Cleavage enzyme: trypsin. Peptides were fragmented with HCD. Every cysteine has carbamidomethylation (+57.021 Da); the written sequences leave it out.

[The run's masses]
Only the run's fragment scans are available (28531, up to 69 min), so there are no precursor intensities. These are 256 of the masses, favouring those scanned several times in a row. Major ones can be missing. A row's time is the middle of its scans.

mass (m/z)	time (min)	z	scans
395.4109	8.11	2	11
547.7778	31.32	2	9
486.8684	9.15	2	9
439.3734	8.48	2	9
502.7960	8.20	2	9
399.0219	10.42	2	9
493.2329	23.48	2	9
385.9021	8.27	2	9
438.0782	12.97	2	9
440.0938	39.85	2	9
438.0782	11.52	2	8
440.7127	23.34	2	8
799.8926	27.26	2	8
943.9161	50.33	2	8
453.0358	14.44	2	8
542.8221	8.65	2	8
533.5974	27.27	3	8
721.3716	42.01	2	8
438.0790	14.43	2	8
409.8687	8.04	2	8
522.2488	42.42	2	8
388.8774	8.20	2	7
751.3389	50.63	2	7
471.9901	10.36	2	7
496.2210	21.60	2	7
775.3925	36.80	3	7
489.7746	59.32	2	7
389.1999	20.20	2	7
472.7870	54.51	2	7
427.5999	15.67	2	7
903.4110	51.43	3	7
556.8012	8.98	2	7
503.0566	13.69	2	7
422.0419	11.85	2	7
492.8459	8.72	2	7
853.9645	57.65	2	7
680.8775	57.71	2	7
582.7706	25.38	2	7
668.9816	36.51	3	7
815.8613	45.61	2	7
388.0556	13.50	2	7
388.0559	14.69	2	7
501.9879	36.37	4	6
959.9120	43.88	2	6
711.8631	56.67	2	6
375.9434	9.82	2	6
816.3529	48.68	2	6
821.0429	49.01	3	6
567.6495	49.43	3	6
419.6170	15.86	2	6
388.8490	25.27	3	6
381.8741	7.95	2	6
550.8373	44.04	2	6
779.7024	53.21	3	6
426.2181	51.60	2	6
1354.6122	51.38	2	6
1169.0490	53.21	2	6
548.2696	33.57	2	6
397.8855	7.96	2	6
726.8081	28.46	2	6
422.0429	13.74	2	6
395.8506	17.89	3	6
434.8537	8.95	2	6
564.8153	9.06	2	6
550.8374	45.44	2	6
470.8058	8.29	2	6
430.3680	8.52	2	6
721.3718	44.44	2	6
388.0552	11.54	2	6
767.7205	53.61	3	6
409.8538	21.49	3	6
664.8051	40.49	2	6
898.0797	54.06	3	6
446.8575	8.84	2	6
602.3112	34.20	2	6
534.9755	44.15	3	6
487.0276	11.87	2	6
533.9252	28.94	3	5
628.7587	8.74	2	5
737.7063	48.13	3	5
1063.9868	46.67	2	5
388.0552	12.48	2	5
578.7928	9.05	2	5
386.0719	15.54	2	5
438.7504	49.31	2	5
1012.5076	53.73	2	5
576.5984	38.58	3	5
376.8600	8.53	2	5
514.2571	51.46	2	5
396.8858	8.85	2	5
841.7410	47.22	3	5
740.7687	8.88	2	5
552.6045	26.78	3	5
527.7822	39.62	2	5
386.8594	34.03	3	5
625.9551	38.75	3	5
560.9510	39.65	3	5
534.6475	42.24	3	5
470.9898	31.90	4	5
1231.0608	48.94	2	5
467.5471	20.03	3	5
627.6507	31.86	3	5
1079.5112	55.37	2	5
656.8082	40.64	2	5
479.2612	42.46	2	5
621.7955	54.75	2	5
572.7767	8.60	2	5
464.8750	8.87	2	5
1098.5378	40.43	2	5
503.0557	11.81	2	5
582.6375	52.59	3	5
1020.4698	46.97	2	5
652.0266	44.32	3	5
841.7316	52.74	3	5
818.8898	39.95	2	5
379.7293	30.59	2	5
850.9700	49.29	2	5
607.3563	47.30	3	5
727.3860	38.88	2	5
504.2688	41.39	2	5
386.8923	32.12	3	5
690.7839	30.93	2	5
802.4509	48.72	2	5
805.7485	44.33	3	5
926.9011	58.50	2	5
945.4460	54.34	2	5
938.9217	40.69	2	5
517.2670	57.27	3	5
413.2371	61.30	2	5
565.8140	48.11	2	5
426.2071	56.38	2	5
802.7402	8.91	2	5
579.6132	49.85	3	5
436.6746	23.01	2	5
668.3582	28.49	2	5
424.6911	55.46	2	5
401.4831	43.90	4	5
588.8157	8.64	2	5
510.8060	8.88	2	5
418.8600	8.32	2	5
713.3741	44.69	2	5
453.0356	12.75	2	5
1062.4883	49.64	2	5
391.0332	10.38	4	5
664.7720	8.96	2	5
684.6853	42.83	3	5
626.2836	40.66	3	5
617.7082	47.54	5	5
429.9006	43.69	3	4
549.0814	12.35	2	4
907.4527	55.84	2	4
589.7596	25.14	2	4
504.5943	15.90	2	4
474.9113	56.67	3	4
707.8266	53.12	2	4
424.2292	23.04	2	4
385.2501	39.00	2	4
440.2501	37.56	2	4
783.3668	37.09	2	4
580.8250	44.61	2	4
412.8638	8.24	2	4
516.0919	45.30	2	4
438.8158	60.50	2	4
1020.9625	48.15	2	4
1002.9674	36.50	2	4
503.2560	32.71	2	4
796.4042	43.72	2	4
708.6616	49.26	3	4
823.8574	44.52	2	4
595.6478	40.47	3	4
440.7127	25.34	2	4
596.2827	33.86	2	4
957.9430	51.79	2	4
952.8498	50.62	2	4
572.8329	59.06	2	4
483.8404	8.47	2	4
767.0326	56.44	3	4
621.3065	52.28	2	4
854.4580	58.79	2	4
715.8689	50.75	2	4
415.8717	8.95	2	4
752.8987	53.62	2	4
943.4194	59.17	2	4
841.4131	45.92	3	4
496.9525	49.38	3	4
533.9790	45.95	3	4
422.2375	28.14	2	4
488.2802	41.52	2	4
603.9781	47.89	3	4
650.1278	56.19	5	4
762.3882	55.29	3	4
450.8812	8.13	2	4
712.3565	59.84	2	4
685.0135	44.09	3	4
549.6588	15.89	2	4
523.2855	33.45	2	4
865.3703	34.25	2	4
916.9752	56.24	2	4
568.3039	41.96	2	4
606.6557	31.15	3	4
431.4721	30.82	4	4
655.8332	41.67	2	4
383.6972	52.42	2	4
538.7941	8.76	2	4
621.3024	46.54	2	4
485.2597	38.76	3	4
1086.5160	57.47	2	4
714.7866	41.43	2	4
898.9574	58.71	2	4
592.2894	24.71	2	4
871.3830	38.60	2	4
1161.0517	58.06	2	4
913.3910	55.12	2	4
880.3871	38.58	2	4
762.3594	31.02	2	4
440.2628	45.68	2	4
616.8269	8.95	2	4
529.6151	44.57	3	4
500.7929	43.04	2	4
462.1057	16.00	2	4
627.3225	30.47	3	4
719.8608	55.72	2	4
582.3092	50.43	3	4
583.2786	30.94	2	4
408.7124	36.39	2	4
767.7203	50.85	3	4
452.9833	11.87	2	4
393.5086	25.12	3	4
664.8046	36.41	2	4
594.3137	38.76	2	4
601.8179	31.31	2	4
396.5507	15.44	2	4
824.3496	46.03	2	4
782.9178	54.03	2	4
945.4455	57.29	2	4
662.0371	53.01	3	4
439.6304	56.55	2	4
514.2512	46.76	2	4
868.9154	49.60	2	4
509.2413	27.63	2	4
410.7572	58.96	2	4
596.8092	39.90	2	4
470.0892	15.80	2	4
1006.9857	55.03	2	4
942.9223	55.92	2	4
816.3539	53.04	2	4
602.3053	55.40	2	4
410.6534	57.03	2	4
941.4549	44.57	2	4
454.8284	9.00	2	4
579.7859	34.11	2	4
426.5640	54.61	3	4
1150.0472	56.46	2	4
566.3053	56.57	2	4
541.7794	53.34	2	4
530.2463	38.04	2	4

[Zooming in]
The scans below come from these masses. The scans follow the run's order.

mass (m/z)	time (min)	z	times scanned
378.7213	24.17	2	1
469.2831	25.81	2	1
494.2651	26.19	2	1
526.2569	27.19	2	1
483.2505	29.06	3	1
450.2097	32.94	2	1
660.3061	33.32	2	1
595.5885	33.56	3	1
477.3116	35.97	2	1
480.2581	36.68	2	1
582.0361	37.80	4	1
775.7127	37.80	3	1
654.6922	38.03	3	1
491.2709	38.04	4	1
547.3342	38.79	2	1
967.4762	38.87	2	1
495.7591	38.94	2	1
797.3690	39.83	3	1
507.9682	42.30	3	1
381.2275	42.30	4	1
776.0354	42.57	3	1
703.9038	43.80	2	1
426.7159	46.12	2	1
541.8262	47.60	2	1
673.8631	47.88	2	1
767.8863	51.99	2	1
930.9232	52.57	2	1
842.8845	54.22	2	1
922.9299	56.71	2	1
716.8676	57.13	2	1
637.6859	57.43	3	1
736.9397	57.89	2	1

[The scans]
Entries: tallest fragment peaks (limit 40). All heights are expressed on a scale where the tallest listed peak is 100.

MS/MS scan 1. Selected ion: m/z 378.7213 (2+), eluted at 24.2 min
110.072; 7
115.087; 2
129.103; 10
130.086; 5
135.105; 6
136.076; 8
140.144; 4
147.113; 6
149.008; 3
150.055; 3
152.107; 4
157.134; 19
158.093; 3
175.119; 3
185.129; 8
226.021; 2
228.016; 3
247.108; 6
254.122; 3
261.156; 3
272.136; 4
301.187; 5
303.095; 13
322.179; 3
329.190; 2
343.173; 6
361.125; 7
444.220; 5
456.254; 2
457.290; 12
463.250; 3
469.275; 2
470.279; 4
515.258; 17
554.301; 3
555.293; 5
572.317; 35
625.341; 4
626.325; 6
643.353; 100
Matched peaks:
y6 643.353
y5 572.317
a2 157.134
y4 457.290
y1-H2O 129.103
b2 185.129
y6-NH3 626.325
int ADR 343.173
y1 147.113
y3 301.187
y1-NH3 130.086
y5-NH3 555.293
int DR 272.136
y6-H2O 625.341
y6++ 322.179
y5-H2O 554.301
b4 456.254
Best hit: IADRPGK, 99%

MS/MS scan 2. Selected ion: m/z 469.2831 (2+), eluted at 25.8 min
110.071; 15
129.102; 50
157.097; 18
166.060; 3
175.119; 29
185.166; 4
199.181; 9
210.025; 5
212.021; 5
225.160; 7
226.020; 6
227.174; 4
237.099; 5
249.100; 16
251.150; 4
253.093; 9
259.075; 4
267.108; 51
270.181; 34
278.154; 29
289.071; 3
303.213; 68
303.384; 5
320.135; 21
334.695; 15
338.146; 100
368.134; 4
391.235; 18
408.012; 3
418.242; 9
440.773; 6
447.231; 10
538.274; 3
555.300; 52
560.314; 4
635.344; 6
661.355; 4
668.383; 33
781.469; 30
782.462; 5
Matched peaks:
y2 303.213
y4 555.300
a2 129.102
b3 270.181
y5 668.383
y6 781.469
y1 175.119
y4++ 278.154
y6++ 391.235
b2 157.097
y5++ 334.695
immonium H 110.071
int HD 253.093
y3 418.242
int LI-CO 199.181
y7++ 440.773
b6 635.344
int IH 251.150
int LI 227.174
y4-NH3 538.274
Best hit: GVLIHDKR, 99%

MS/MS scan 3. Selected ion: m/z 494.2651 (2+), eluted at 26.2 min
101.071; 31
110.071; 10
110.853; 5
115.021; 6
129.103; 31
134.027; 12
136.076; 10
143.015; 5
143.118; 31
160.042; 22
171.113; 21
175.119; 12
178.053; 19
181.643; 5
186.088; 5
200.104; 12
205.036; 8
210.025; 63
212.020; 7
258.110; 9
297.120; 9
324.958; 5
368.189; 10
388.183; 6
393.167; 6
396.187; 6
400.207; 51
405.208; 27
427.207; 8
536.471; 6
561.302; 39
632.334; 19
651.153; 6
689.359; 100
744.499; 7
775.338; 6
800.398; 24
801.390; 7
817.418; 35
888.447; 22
Matched peaks:
y7 689.359
y8-H2O++ 400.207
y5 561.302
y8 817.418
a2 143.118
immonium Q 101.071
y3 405.208
y8-NH3 800.398
y9 888.447
b2 171.113
y6 632.334
y1 175.119
int AQ 200.104
y3-NH3 388.183
int QG 186.088
Best hit: VAQGAGVTER, 99%

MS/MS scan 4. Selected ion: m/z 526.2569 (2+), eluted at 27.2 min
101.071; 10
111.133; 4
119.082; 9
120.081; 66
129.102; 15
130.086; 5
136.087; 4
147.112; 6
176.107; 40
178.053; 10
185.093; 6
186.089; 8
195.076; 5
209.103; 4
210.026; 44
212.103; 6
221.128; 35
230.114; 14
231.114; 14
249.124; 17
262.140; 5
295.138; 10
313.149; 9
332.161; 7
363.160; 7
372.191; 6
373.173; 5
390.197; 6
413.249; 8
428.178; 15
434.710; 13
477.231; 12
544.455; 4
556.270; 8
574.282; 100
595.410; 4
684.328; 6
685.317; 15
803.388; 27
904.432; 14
Matched peaks:
y5 574.282
immonium F 120.081
a2 221.128
y7 803.388
b2 249.124
y1-H2O 129.102
y6-NH3 685.317
int PSQD 428.178
y4-H2O++ 230.114
b2-H2O 231.114
y8 904.432
y4 477.231
immonium Q 101.071
int QPS-H2O 295.138
int QPS 313.149
y5-H2O 556.270
b3-H2O 332.161
y3 390.197
int PS 185.093
y6-H2O 684.328
y1 147.112
y3-H2O 372.191
y1-NH3 130.086
y2 262.140
y3-NH3 373.173
Best hit: FTTQPSQDK, 99%

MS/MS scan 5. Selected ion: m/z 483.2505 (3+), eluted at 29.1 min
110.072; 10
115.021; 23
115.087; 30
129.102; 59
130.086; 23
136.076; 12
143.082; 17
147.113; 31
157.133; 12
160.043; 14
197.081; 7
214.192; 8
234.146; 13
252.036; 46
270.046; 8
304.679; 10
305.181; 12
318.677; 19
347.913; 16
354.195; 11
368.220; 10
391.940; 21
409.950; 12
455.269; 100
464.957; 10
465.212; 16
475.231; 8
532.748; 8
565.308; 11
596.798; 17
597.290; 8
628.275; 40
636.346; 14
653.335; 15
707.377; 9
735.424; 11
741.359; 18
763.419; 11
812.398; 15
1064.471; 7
Matched peaks:
y1-H2O 129.102
y5 628.275
y1 147.113
a2 115.087
y1-NH3 130.086
b6++ 318.677
y6 741.359
y10++ 596.798
b2 143.082
y4 465.212
y7 812.398
y11++ 653.335
b6 636.346
y2 234.146
immonium Y 136.076
y3 305.181
b7++ 354.195
immonium H 110.072
b7 707.377
y9++ 532.748
y8++ 475.231
Best hit: AALKDHAIYCASK, 99%

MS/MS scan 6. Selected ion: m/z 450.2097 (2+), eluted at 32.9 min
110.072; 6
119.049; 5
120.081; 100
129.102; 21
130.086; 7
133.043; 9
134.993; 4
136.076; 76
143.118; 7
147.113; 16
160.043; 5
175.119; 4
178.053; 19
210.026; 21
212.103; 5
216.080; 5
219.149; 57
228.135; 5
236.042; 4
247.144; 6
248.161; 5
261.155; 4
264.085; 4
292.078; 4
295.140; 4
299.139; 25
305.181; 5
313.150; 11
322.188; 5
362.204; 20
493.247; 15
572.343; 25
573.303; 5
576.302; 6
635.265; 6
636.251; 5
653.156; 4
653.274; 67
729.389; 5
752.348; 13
Matched peaks:
immonium F 120.081
y6 653.274
a2 219.149
y1-H2O 129.102
y4 362.204
y1 147.113
y5 493.247
y7 752.348
immonium C(cam) 133.043
y1-NH3 130.086
y6-H2O 635.265
b2 247.144
y3 305.181
y2 248.161
y6-NH3 636.251
int CM-CO 264.085
int CM 292.078
Best hit: FVCMGGTK, 99%

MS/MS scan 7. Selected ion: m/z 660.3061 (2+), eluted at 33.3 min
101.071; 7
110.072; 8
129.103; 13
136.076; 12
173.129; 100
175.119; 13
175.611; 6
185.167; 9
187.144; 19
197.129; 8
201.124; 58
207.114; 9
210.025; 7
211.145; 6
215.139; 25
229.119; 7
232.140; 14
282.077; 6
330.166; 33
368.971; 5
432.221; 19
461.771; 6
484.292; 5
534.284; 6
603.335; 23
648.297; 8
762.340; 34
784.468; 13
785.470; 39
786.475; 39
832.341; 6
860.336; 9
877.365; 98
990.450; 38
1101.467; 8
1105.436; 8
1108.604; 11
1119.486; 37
Matched peaks:
a2 173.129
y8 877.365
b2 201.124
y9 990.450
y10 1119.486
y7 762.340
b3 330.166
y4 432.221
y2 232.140
y1 175.119
y8-NH3 860.336
y6 648.297
int VE 229.119
Best hit: TVEIN[Deamidated]NTDAEGR, 98%

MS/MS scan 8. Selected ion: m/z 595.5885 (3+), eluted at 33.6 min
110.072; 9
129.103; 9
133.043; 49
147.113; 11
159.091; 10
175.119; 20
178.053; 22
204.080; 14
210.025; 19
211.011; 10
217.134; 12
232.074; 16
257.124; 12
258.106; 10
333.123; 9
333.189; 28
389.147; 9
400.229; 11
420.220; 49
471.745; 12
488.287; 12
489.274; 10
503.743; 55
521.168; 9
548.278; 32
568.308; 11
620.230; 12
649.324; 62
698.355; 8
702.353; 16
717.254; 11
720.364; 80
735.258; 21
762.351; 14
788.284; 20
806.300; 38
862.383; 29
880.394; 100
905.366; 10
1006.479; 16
Matched peaks:
y8 880.394
y7 720.364
y6 649.324
y4 420.220
immonium C(cam) 133.043
b8 806.300
y5 548.278
y8-H2O 862.383
y3 333.189
b7 735.258
b8-H2O 788.284
y1 175.119
int CA 232.074
y7-H2O 702.353
int CA-CO 204.080
b6 620.230
b7-H2O 717.254
b9 905.366
int CAT 333.123
int CEV 389.147
b5 521.168
Best hit: SGSCEVDAVCATQSGTR, 99%

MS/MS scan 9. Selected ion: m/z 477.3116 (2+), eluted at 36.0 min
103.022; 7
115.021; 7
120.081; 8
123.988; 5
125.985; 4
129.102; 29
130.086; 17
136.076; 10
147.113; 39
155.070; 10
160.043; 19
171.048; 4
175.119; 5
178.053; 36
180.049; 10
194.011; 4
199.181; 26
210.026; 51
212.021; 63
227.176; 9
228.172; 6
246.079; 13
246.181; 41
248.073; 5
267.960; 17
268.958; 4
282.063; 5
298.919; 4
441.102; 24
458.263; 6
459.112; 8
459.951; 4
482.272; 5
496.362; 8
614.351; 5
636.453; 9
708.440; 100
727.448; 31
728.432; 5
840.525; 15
Matched peaks:
b6 708.440
y2 246.181
y1 147.113
y6 727.448
y1-H2O 129.102
a2 199.181
y1-NH3 130.086
y7 840.525
b2 227.176
b4 496.362
y2-H2O 228.172
y4 458.263
int LRPD 482.272
Best hit: LLLRPDVK, 99%

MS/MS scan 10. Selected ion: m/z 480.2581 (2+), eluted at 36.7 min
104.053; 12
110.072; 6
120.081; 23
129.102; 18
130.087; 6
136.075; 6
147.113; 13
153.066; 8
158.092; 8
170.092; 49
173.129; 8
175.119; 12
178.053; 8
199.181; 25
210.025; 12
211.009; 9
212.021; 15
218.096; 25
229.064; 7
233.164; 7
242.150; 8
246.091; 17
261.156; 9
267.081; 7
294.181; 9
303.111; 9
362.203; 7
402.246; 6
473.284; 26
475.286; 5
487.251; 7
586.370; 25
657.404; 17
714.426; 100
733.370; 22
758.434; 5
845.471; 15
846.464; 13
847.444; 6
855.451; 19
Matched peaks:
y7 714.426
y4 473.284
y5 586.370
a2 218.096
b2 246.091
y6 657.404
y8 845.471
immonium M 104.053
y1 175.119
b3 303.111
int GAL 242.150
y1-NH3 158.092
b2-NH3 229.064
y3 402.246
Best hit: NMGALAQVR, 99%

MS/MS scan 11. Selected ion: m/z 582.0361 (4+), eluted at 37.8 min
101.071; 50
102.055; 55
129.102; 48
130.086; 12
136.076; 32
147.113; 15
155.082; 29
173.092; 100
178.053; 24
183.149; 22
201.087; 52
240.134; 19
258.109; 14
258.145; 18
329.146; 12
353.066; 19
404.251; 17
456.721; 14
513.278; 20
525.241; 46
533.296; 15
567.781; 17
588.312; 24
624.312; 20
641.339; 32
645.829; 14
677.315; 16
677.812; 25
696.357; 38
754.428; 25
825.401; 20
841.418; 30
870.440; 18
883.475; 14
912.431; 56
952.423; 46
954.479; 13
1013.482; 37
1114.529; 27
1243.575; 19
Matched peaks:
a2 173.092
y7 912.431
immonium E 102.055
b2 201.087
immonium Q 101.071
y1-H2O 129.102
y5 696.357
y8 1013.482
immonium Y 136.076
b7 841.418
y9 1114.529
y11-NH3++ 677.812
int QIRD 513.278
y6 825.401
y10 1243.575
y2-H2O 258.145
y3 404.251
y11-H2O++ 677.315
y4 533.296
y1 147.113
int EQ 258.109
y7++ 456.721
b3 329.146
y1-NH3 130.086
Best hit: AEQIRDQIQETTSEYEKEK, 99%

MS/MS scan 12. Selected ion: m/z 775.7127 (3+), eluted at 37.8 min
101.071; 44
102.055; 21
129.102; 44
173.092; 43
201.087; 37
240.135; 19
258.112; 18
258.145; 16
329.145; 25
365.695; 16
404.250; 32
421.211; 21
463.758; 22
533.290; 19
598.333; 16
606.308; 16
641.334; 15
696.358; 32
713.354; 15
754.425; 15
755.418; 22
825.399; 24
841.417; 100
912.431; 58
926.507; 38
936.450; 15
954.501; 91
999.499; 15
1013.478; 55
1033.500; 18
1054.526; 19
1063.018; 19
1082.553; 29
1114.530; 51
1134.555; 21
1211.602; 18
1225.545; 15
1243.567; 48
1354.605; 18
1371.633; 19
Same neutral mass as scan 11, at another charge and at about the same time. Shared peaks include that scan's y3, y4, y5, y6, y7, y8, y9 and y10.
Matched peaks:
b7 841.417
b8 954.501
y7 912.431
y8 1013.478
y9 1114.530
y10 1243.567
y1-H2O 129.102
immonium Q 101.071
a2 173.092
a8 926.507
b2 201.087
y5 696.358
y3 404.250
b9 1082.553
b3 329.145
y6 825.399
b7++ 421.211
immonium E 102.055
y4 533.290
y11 1371.633
y17++ 1063.018
y11-NH3 1354.605
b10 1211.602
b10++ 606.308
y2-H2O 258.145
b5 598.333
y10-H2O 1225.545
b6 713.354
Best hit: AEQIRDQIQETTSEYEKEK, 99%

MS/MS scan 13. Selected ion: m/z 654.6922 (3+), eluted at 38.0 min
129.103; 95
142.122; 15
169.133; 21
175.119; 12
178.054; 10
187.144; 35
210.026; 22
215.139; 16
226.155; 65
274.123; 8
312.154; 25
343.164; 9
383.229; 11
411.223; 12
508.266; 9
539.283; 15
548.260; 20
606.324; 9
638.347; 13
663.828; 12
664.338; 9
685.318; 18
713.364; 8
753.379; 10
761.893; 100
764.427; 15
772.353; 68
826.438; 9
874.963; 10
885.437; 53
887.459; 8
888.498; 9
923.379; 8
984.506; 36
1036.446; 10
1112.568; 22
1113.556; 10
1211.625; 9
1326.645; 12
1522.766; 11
Matched peaks:
y13++ 761.893
y6 772.353
int PK 226.155
y7 885.437
y8 984.506
a2 187.144
int PVD 312.154
y9 1112.568
y4 548.260
y5 685.318
b2 215.139
int PVDVQ 539.283
int PVDVQV 638.347
int PVDV 411.223
y11++ 663.828
y1 175.119
y11 1326.645
y13 1522.766
y13-NH3++ 753.379
y5++ 343.164
y10++ 606.324
y10 1211.625
y12++ 713.364
Best hit: ITPKPVDVQVISHNMQR, 99%

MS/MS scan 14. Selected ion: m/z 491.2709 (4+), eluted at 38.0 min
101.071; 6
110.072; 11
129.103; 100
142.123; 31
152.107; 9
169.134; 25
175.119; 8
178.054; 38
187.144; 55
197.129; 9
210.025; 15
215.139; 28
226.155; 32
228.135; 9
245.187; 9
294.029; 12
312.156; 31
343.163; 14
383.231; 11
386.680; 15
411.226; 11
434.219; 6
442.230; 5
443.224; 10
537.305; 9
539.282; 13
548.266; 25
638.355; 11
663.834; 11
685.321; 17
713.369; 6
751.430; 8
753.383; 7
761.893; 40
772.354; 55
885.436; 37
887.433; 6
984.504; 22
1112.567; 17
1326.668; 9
Same neutral mass as scan 13, at another charge and at about the same time. The peaks in common include scan 13's y6, y7, y8, y9, y11, y11++, y12++ and y13++.
Matched peaks:
y6 772.354
a2 187.144
y13++ 761.893
y7 885.436
int PK 226.155
int PVD 312.156
b2 215.139
y4 548.266
y8 984.504
y9 1112.567
y5 685.321
y6++ 386.680
y5++ 343.163
int PVDVQ 539.282
y11++ 663.834
immonium H 110.072
int PVDVQV 638.355
int PVDV 411.226
y7++ 443.224
int PKPVD 537.305
y11 1326.668
int VQ 228.135
b2-H2O 197.129
y1 175.119
b7 751.430
y13-NH3++ 753.383
y12++ 713.369
immonium Q 101.071
y3 434.219
int VDVQ 442.230
Best hit: ITPKPVDVQVISHNMQR, 99%

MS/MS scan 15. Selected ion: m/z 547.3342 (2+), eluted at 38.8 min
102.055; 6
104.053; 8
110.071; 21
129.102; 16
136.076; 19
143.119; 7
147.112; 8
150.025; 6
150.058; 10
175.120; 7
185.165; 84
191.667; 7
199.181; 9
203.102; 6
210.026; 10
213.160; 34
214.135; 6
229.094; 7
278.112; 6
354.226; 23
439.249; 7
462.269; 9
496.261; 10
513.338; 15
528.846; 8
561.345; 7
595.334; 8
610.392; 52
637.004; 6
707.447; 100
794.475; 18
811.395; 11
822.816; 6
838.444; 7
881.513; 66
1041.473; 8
Matched peaks:
y7 707.447
a2 185.165
y9 881.513
y6 610.392
b2 213.160
y7++ 354.226
y8 794.475
y1-H2O 129.102
y5 513.338
int PPPGI 462.269
y1 147.112
Best hit: VLSSPPPGIVK, 99%

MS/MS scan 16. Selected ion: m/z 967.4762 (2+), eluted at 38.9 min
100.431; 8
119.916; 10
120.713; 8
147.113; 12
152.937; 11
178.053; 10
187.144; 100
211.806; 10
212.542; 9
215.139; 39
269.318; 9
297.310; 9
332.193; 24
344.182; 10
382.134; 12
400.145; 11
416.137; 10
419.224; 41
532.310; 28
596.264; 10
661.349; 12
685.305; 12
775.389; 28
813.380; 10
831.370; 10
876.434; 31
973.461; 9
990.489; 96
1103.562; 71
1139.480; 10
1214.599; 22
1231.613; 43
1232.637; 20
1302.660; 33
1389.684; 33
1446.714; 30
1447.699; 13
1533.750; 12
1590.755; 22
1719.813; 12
Matched peaks:
a2 187.144
y10 990.489
y11 1103.562
y12 1231.613
y5 419.224
b2 215.139
y14 1389.684
y13 1302.660
y9 876.434
y15 1446.714
y8 775.389
y6 532.310
y4 332.193
y17 1590.755
y12-NH3 1214.599
b8-H2O 685.305
y18 1719.813
y1 147.113
y16 1533.750
y7 661.349
b9 831.370
b9-H2O 813.380
b3 344.182
y10-NH3 973.461
Best hit: TIEGSGSAQINTNELSGGAK, 99%

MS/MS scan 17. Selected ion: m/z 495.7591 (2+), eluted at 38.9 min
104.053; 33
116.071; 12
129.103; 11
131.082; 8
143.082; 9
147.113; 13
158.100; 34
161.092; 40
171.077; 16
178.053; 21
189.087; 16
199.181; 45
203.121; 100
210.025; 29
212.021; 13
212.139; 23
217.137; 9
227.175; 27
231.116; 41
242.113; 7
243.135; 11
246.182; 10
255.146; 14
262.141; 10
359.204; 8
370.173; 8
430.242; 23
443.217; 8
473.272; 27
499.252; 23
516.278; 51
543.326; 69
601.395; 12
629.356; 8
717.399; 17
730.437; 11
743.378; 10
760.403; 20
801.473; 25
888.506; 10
Matched peaks:
a2 203.121
y4 516.278
b2 231.116
immonium M 104.053
y7++ 430.242
y4-NH3 499.252
y6 760.403
y1 147.113
y1-H2O 129.103
y2 262.141
y6-NH3 743.378
y5 629.356
int PR[Deamidated]D 370.173
Best hit: MVMLPR[Deamidated]DK, 90%

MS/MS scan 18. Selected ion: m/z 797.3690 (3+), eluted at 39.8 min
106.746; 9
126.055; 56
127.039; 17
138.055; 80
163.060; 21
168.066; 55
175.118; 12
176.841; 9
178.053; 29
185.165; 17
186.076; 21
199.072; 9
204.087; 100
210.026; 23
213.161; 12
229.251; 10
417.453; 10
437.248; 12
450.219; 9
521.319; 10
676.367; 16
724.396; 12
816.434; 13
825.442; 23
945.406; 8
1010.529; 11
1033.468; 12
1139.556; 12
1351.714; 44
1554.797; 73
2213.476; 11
Matched peaks:
HexNAc oxonium 204.087
HexNAc fragment oxonium 138.055
Y1 1554.797
HexNAc-2H2O oxonium 168.066
Y0 1351.714
y7 825.442
HexNAc-H2O oxonium 186.076
a2 185.165
Y0++ 676.367
y6 724.396
y10 1139.556
b2 213.161
y1 175.118
y3 437.248
y9 1010.529
Best hit: LVENATSLSYVR with an N-glycan of about 1038 Da, composition not settled, 90%

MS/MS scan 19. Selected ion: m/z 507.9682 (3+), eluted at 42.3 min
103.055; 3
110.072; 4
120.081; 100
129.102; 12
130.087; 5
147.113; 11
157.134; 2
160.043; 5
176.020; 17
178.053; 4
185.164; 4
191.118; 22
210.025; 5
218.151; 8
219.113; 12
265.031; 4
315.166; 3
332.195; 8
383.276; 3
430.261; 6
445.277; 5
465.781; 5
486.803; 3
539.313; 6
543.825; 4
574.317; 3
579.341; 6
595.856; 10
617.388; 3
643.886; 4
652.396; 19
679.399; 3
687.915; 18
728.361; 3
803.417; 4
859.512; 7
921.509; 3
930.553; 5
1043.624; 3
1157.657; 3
Matched peaks:
immonium F 120.081
a2 191.118
y11++ 652.396
y12++ 687.915
y1-H2O 129.102
b2 219.113
y1 147.113
b10++ 595.856
b3 332.195
y2 218.151
b9++ 539.313
y1-NH3 130.087
b4 445.277
y11-NH3++ 643.886
immonium H 110.072
y3-NH3 315.166
y8 921.509
y5 574.317
int LLR 383.276
Best hit: FALLRPHLEINAK, 99%

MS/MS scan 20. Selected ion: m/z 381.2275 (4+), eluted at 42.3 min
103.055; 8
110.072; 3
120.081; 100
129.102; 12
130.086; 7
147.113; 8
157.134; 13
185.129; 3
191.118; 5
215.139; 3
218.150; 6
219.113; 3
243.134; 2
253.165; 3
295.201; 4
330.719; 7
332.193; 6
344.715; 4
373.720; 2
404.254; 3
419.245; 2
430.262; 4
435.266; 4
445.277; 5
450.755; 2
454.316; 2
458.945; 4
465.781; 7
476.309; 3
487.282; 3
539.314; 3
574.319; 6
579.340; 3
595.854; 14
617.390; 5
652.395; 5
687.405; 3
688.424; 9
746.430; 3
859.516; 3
Same neutral mass as scan 19, in a different charge state and at about the same time. Recurring here: scan 19's b3, b4, b9++, b10++, y1, y2, y5 and y11++.
Matched peaks:
immonium F 120.081
b10++ 595.854
int AL-CO 157.134
y1-H2O 129.102
y1 147.113
y1-NH3 130.086
b3 332.193
y5 574.319
y2 218.150
a2 191.118
b4 445.277
y11++ 652.395
y11+++ 435.266
y12+++ 458.945
immonium H 110.072
b9++ 539.314
y6 687.405
b2 219.113
int LE-CO 215.139
int AL 185.129
int LE 243.134
int ALLR 454.316
Best hit: FALLRPHLEINAK, 99%

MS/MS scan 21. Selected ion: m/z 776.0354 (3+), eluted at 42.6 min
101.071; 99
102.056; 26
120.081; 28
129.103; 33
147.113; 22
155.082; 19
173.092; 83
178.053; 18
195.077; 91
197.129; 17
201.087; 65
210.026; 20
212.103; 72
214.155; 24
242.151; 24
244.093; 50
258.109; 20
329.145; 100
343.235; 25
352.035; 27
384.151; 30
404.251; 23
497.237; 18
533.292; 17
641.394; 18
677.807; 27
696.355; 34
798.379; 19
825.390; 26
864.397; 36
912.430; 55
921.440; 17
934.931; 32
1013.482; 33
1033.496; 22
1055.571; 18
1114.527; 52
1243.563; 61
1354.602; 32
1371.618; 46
Against scan 12, the neutral mass is about 0.97 Da heavier. The peaks in common include that scan's y4, y5, y6, y7, y8, y9, y10 and y11.
Matched peaks:
b3 329.145
immonium Q 101.071
a2 173.092
b2 201.087
y10 1243.563
y7 912.430
y9 1114.527
int DQ 244.093
y11 1371.618
y14++ 864.397
y5 696.355
y8 1013.482
y1-H2O 129.103
y11-NH3 1354.602
y11-NH3++ 677.807
y6 825.390
immonium E 102.056
int QI 242.151
int QI-CO 214.155
y3 404.251
y1 147.113
int EQ 258.109
y13-NH3++ 798.379
y4 533.292
Best hit: AEQIR[Deamidated]DQIQETTSEYEKEK, 90%

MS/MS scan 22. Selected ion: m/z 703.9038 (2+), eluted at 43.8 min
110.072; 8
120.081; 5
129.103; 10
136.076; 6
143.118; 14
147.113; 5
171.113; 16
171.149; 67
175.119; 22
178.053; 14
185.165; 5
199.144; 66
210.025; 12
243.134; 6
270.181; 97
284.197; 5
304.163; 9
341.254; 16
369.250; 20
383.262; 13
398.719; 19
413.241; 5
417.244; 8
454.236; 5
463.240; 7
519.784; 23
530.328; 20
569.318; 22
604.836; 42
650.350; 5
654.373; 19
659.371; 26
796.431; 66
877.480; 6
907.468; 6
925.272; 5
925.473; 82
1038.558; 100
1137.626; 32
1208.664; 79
Matched peaks:
y8 1038.558
b3 270.181
y7 925.473
y10 1208.664
a2 171.149
y6 796.431
b2 199.144
y10++ 604.836
y9 1137.626
y5 659.371
y8++ 519.784
y1 175.119
y9++ 569.318
y4 530.328
b4 369.250
y6++ 398.719
y11++ 654.373
int VA 171.113
a4 341.254
int VA-CO 143.118
int VAVL 383.262
y2 304.163
immonium H 110.072
y3 417.244
y7++ 463.240
y7-H2O 907.468
int LE 243.134
b8 877.480
y7-H2O++ 454.236
int AVL 284.197
int AVLE 413.241
Best hit: VVAVLEHELIER, 99%

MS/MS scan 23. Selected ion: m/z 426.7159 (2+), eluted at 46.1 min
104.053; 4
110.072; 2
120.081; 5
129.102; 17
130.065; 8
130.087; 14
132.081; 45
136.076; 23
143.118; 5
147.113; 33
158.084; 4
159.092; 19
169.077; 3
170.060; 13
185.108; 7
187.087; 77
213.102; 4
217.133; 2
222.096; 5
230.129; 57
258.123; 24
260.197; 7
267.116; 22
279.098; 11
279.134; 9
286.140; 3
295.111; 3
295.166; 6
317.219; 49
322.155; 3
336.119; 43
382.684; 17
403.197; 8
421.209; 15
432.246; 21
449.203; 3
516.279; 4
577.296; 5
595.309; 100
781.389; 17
Matched peaks:
y5 595.309
a2 230.129
y3 317.219
int YDG 336.119
y1 147.113
b2 258.123
immonium Y 136.076
y4 432.246
immonium W 159.092
y1-H2O 129.102
y6 781.389
y6-NH3++ 382.684
y1-NH3 130.087
int YD 279.098
y2 260.197
y5-H2O 577.296
int YDGL 449.203
int DGL 286.140
Best hit: AWYDGLK, 99%

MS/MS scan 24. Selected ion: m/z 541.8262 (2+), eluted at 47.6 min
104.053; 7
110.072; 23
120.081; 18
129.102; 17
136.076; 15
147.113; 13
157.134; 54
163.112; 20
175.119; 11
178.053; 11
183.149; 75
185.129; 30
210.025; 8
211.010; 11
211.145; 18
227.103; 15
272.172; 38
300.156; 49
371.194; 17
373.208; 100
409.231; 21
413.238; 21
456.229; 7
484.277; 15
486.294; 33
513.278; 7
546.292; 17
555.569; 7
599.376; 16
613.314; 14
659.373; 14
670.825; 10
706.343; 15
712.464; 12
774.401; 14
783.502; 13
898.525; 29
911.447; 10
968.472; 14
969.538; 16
Matched peaks:
y3 373.208
int LP-CO 183.149
a2 157.134
b3 300.156
y4 486.294
b2 185.129
y8 898.525
int DALI 413.238
int LP 211.145
y1-H2O 129.102
b4 371.194
y5 599.376
int PE 227.103
b5 484.277
y7 783.502
y1 147.113
y6 712.464
Best hit: LADALILPEK, 99%

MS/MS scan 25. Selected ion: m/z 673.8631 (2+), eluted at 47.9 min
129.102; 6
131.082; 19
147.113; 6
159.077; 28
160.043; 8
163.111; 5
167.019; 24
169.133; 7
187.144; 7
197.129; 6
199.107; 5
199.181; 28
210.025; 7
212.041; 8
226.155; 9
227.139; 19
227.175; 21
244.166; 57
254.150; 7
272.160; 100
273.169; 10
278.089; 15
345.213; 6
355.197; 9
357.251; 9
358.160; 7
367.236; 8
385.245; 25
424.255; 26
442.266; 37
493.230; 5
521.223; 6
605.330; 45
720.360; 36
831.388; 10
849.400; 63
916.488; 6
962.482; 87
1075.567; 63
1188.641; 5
Matched peaks:
b3 272.160
y8 962.482
y7 849.400
y9 1075.567
y2 244.166
y5 605.330
y4 442.266
y6 720.360
int IL-CO 199.181
b2 159.077
y4-H2O 424.255
b4 385.245
int IL 227.175
y2-NH3 227.139
a2 131.082
y7-H2O 831.388
y2-H2O 226.155
a4 357.251
b4-H2O 367.236
int LED 358.160
b3-H2O 254.150
int LEDY 521.223
y3 345.213
y1 147.113
y1-H2O 129.102
y10 1188.641
int PT 199.107
Best hit: SAILLEDYPTPK, 99%

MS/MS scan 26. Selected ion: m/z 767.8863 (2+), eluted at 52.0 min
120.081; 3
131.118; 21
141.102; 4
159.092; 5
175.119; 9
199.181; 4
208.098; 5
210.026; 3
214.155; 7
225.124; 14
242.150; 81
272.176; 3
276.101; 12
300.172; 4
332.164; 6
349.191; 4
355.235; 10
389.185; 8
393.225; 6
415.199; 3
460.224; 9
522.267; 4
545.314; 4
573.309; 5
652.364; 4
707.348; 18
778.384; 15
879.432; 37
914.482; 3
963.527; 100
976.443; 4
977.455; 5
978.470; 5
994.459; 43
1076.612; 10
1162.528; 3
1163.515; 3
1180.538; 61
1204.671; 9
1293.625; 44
Matched peaks:
b2 242.150
y10 1180.538
y11 1293.625
y9 994.459
y8 879.432
y6 707.348
y7 778.384
b2-NH3 225.124
b3 355.235
y1 175.119
a2 214.155
y3 393.225
immonium W 159.092
int IW 300.172
y4 522.267
y9-H2O 976.443
int IW-CO 272.176
y10-H2O 1162.528
int IWD 415.199
y10-NH3 1163.515
immonium F 120.081
Best hit: LQIWDTAGQEAFR, 99%
Likely interfering peptide: ALM[Oxidation]QLPAFATSITR (2+, m/z 768.42): b3 332.164, b4 460.224, b5 573.309, y9 963.527, y10 1076.612, y11 1204.671

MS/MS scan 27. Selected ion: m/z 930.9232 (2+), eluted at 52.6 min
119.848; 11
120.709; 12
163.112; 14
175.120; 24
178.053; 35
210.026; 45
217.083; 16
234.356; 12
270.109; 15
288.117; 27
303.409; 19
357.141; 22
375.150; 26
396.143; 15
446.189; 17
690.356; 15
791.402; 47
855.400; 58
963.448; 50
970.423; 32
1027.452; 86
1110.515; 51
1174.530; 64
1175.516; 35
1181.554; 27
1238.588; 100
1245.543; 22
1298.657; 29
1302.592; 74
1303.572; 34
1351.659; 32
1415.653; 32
Matched peaks:
y9 1027.452
y12 1302.592
y10 1174.530
y7 855.400
y10-CH4SO 1110.515
y9-CH4SO 963.448
y7-CH4SO 791.402
y13-CH4SO 1351.659
y13 1415.653
y8 970.423
y11-CH4SO 1181.554
int SEA 288.117
b4 375.150
y1 175.120
b4-H2O 357.141
y11 1245.543
b5 446.189
int SE 217.083
int SEA-H2O 270.109
Best hit: ASSEALGAFGN[Deamidated]GSM[Oxidation]FIER, 98%

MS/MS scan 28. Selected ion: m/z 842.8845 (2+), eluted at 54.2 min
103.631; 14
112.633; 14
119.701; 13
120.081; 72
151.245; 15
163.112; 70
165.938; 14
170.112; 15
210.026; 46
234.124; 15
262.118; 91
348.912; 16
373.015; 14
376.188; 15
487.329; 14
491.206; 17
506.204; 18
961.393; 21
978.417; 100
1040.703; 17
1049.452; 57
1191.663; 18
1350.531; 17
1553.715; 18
Matched peaks:
y8 978.417
b2 262.118
immonium F 120.081
y9 1049.452
y8-NH3 961.393
b4-NH3 506.204
y4 491.206
a2 234.124
Best hit: FNFNLAPDQFDNDK, 90%

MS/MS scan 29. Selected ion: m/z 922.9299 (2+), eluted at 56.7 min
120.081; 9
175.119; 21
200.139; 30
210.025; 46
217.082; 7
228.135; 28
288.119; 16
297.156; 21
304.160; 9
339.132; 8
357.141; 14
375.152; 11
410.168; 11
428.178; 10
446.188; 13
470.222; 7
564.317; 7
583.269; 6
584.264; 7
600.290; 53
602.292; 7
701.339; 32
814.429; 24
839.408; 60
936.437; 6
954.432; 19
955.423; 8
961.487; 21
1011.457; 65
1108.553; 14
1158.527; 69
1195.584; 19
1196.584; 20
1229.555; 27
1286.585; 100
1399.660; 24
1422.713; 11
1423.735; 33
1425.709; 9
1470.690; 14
Relative to scan 27, the neutral mass is about 15.99 Da lighter. Recurring here: scan 27's b4, b5 and y1. Shifted by that mass: that scan's y7 to 839.408, y8 to 954.432, y9 to 1011.457, y10 to 1158.527, y11 to 1229.555.
Matched peaks:
y12 1286.585
y10 1158.527
y9 1011.457
y7 839.408
y11 1229.555
y13 1399.660
y1 175.119
y8 954.432
int SEA 288.119
y14 1470.690
b4-H2O 357.141
b5 446.188
b4 375.152
b5-H2O 428.178
immonium F 120.081
y2 304.160
y4 564.317
int SE 217.082
y8-H2O 936.437
Best hit: ASSEALGAFGN[Deamidated]GSMFIER, 99%

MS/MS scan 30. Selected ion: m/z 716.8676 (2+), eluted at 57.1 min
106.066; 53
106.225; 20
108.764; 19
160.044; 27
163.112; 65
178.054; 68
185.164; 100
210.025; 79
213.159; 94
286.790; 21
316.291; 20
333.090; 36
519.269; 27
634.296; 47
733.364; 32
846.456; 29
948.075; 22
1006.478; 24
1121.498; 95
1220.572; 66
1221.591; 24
Matched peaks:
a2 185.164
y9 1121.498
b2 213.159
y10 1220.572
y5 634.296
y6 733.364
y7 846.456
y4 519.269
y8 1006.478
Best hit: VLVDCLVDCLAR, 99%

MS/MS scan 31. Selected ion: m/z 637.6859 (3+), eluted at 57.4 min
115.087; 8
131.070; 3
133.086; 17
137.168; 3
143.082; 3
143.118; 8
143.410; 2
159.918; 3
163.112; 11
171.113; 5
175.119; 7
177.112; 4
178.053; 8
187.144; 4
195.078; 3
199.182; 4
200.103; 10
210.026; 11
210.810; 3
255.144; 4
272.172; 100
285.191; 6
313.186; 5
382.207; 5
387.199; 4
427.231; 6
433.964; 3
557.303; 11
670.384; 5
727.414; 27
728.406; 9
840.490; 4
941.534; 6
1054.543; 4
Matched peaks:
y2 272.172
y7 727.414
y5 557.303
b3 200.103
int GL-CO 143.118
a2 115.087
y1 175.119
y9 941.534
a4 285.191
y6 670.384
b4 313.186
int GL 171.113
y3 387.199
b11-NH3 1054.543
y2-NH3 255.144
y8 840.490
b2 143.082
Best hit: AAGLN[Deamidated]PAFARTIGIAVDPR, 80%; else AAGLNPAFARTIGIAVDPR via the M+1 peak, 10%

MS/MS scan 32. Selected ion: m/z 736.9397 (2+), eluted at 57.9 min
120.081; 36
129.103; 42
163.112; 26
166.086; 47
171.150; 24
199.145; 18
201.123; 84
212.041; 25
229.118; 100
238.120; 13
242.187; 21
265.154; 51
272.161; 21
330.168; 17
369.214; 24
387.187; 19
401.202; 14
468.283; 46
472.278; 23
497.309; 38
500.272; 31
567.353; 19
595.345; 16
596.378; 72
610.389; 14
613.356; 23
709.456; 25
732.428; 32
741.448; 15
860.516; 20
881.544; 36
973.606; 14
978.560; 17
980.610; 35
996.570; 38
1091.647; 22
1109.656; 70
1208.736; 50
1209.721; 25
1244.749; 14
Matched peaks:
b2 229.118
a2 201.123
b11 1109.656
y2 265.154
y1 166.086
int PGTIV 468.283
b10 996.570
immonium F 120.081
y7 732.428
b5 500.272
int PGTI 369.214
int VV-CO 171.150
a5 472.278
b6 613.356
b11-H2O 1091.647
int LK 242.187
int TGI 272.161
y8 860.516
b4 387.187
int PGTIVV 567.353
int VV 199.145
b3 330.168
b10-H2O 978.560
b6-H2O 595.345
b7 741.448
y9 973.606
y12 1244.749
int ETGI 401.202
Best hit: VETGILKPGTIVVF, 99%

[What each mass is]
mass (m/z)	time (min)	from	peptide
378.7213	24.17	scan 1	IADRPGK
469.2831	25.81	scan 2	GVLIHDKR
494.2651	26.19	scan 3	VAQGAGVTER
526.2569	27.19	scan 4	FTTQPSQDK
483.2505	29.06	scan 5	AALKDHAIYCASK
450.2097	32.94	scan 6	FVCMGGTK
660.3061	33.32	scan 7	TVEIN[Deamidated]NTDAEGR
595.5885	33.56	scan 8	SGSCEVDAVCATQSGTR
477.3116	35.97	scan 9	LLLRPDVK
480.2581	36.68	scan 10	NMGALAQVR
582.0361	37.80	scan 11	AEQIRDQIQETTSEYEKEK
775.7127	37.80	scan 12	AEQIRDQIQETTSEYEKEK
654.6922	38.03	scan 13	ITPKPVDVQVISHNMQR
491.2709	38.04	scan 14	ITPKPVDVQVISHNMQR
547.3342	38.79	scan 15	VLSSPPPGIVK
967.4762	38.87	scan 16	TIEGSGSAQINTNELSGGAK
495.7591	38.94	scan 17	MVMLPR[Deamidated]DK
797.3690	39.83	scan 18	LVENATSLSYVR plus an N-glycan near 1038 Da; its composition is open
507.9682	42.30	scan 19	FALLRPHLEINAK
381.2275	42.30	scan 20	FALLRPHLEINAK
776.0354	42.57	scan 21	AEQIR[Deamidated]DQIQETTSEYEKEK
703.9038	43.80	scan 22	VVAVLEHELIER
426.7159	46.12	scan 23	AWYDGLK
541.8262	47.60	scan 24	LADALILPEK
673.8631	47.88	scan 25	SAILLEDYPTPK
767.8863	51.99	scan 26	LQIWDTAGQEAFR
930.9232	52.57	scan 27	ASSEALGAFGN[Deamidated]GSM[Oxidation]FIER
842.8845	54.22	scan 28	FNFNLAPDQFDNDK
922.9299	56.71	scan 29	ASSEALGAFGN[Deamidated]GSMFIER
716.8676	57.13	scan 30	VLVDCLVDCLAR
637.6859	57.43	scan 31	AAGLN[Deamidated]PAFARTIGIAVDPR (uncertain)
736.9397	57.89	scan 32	VETGILKPGTIVVF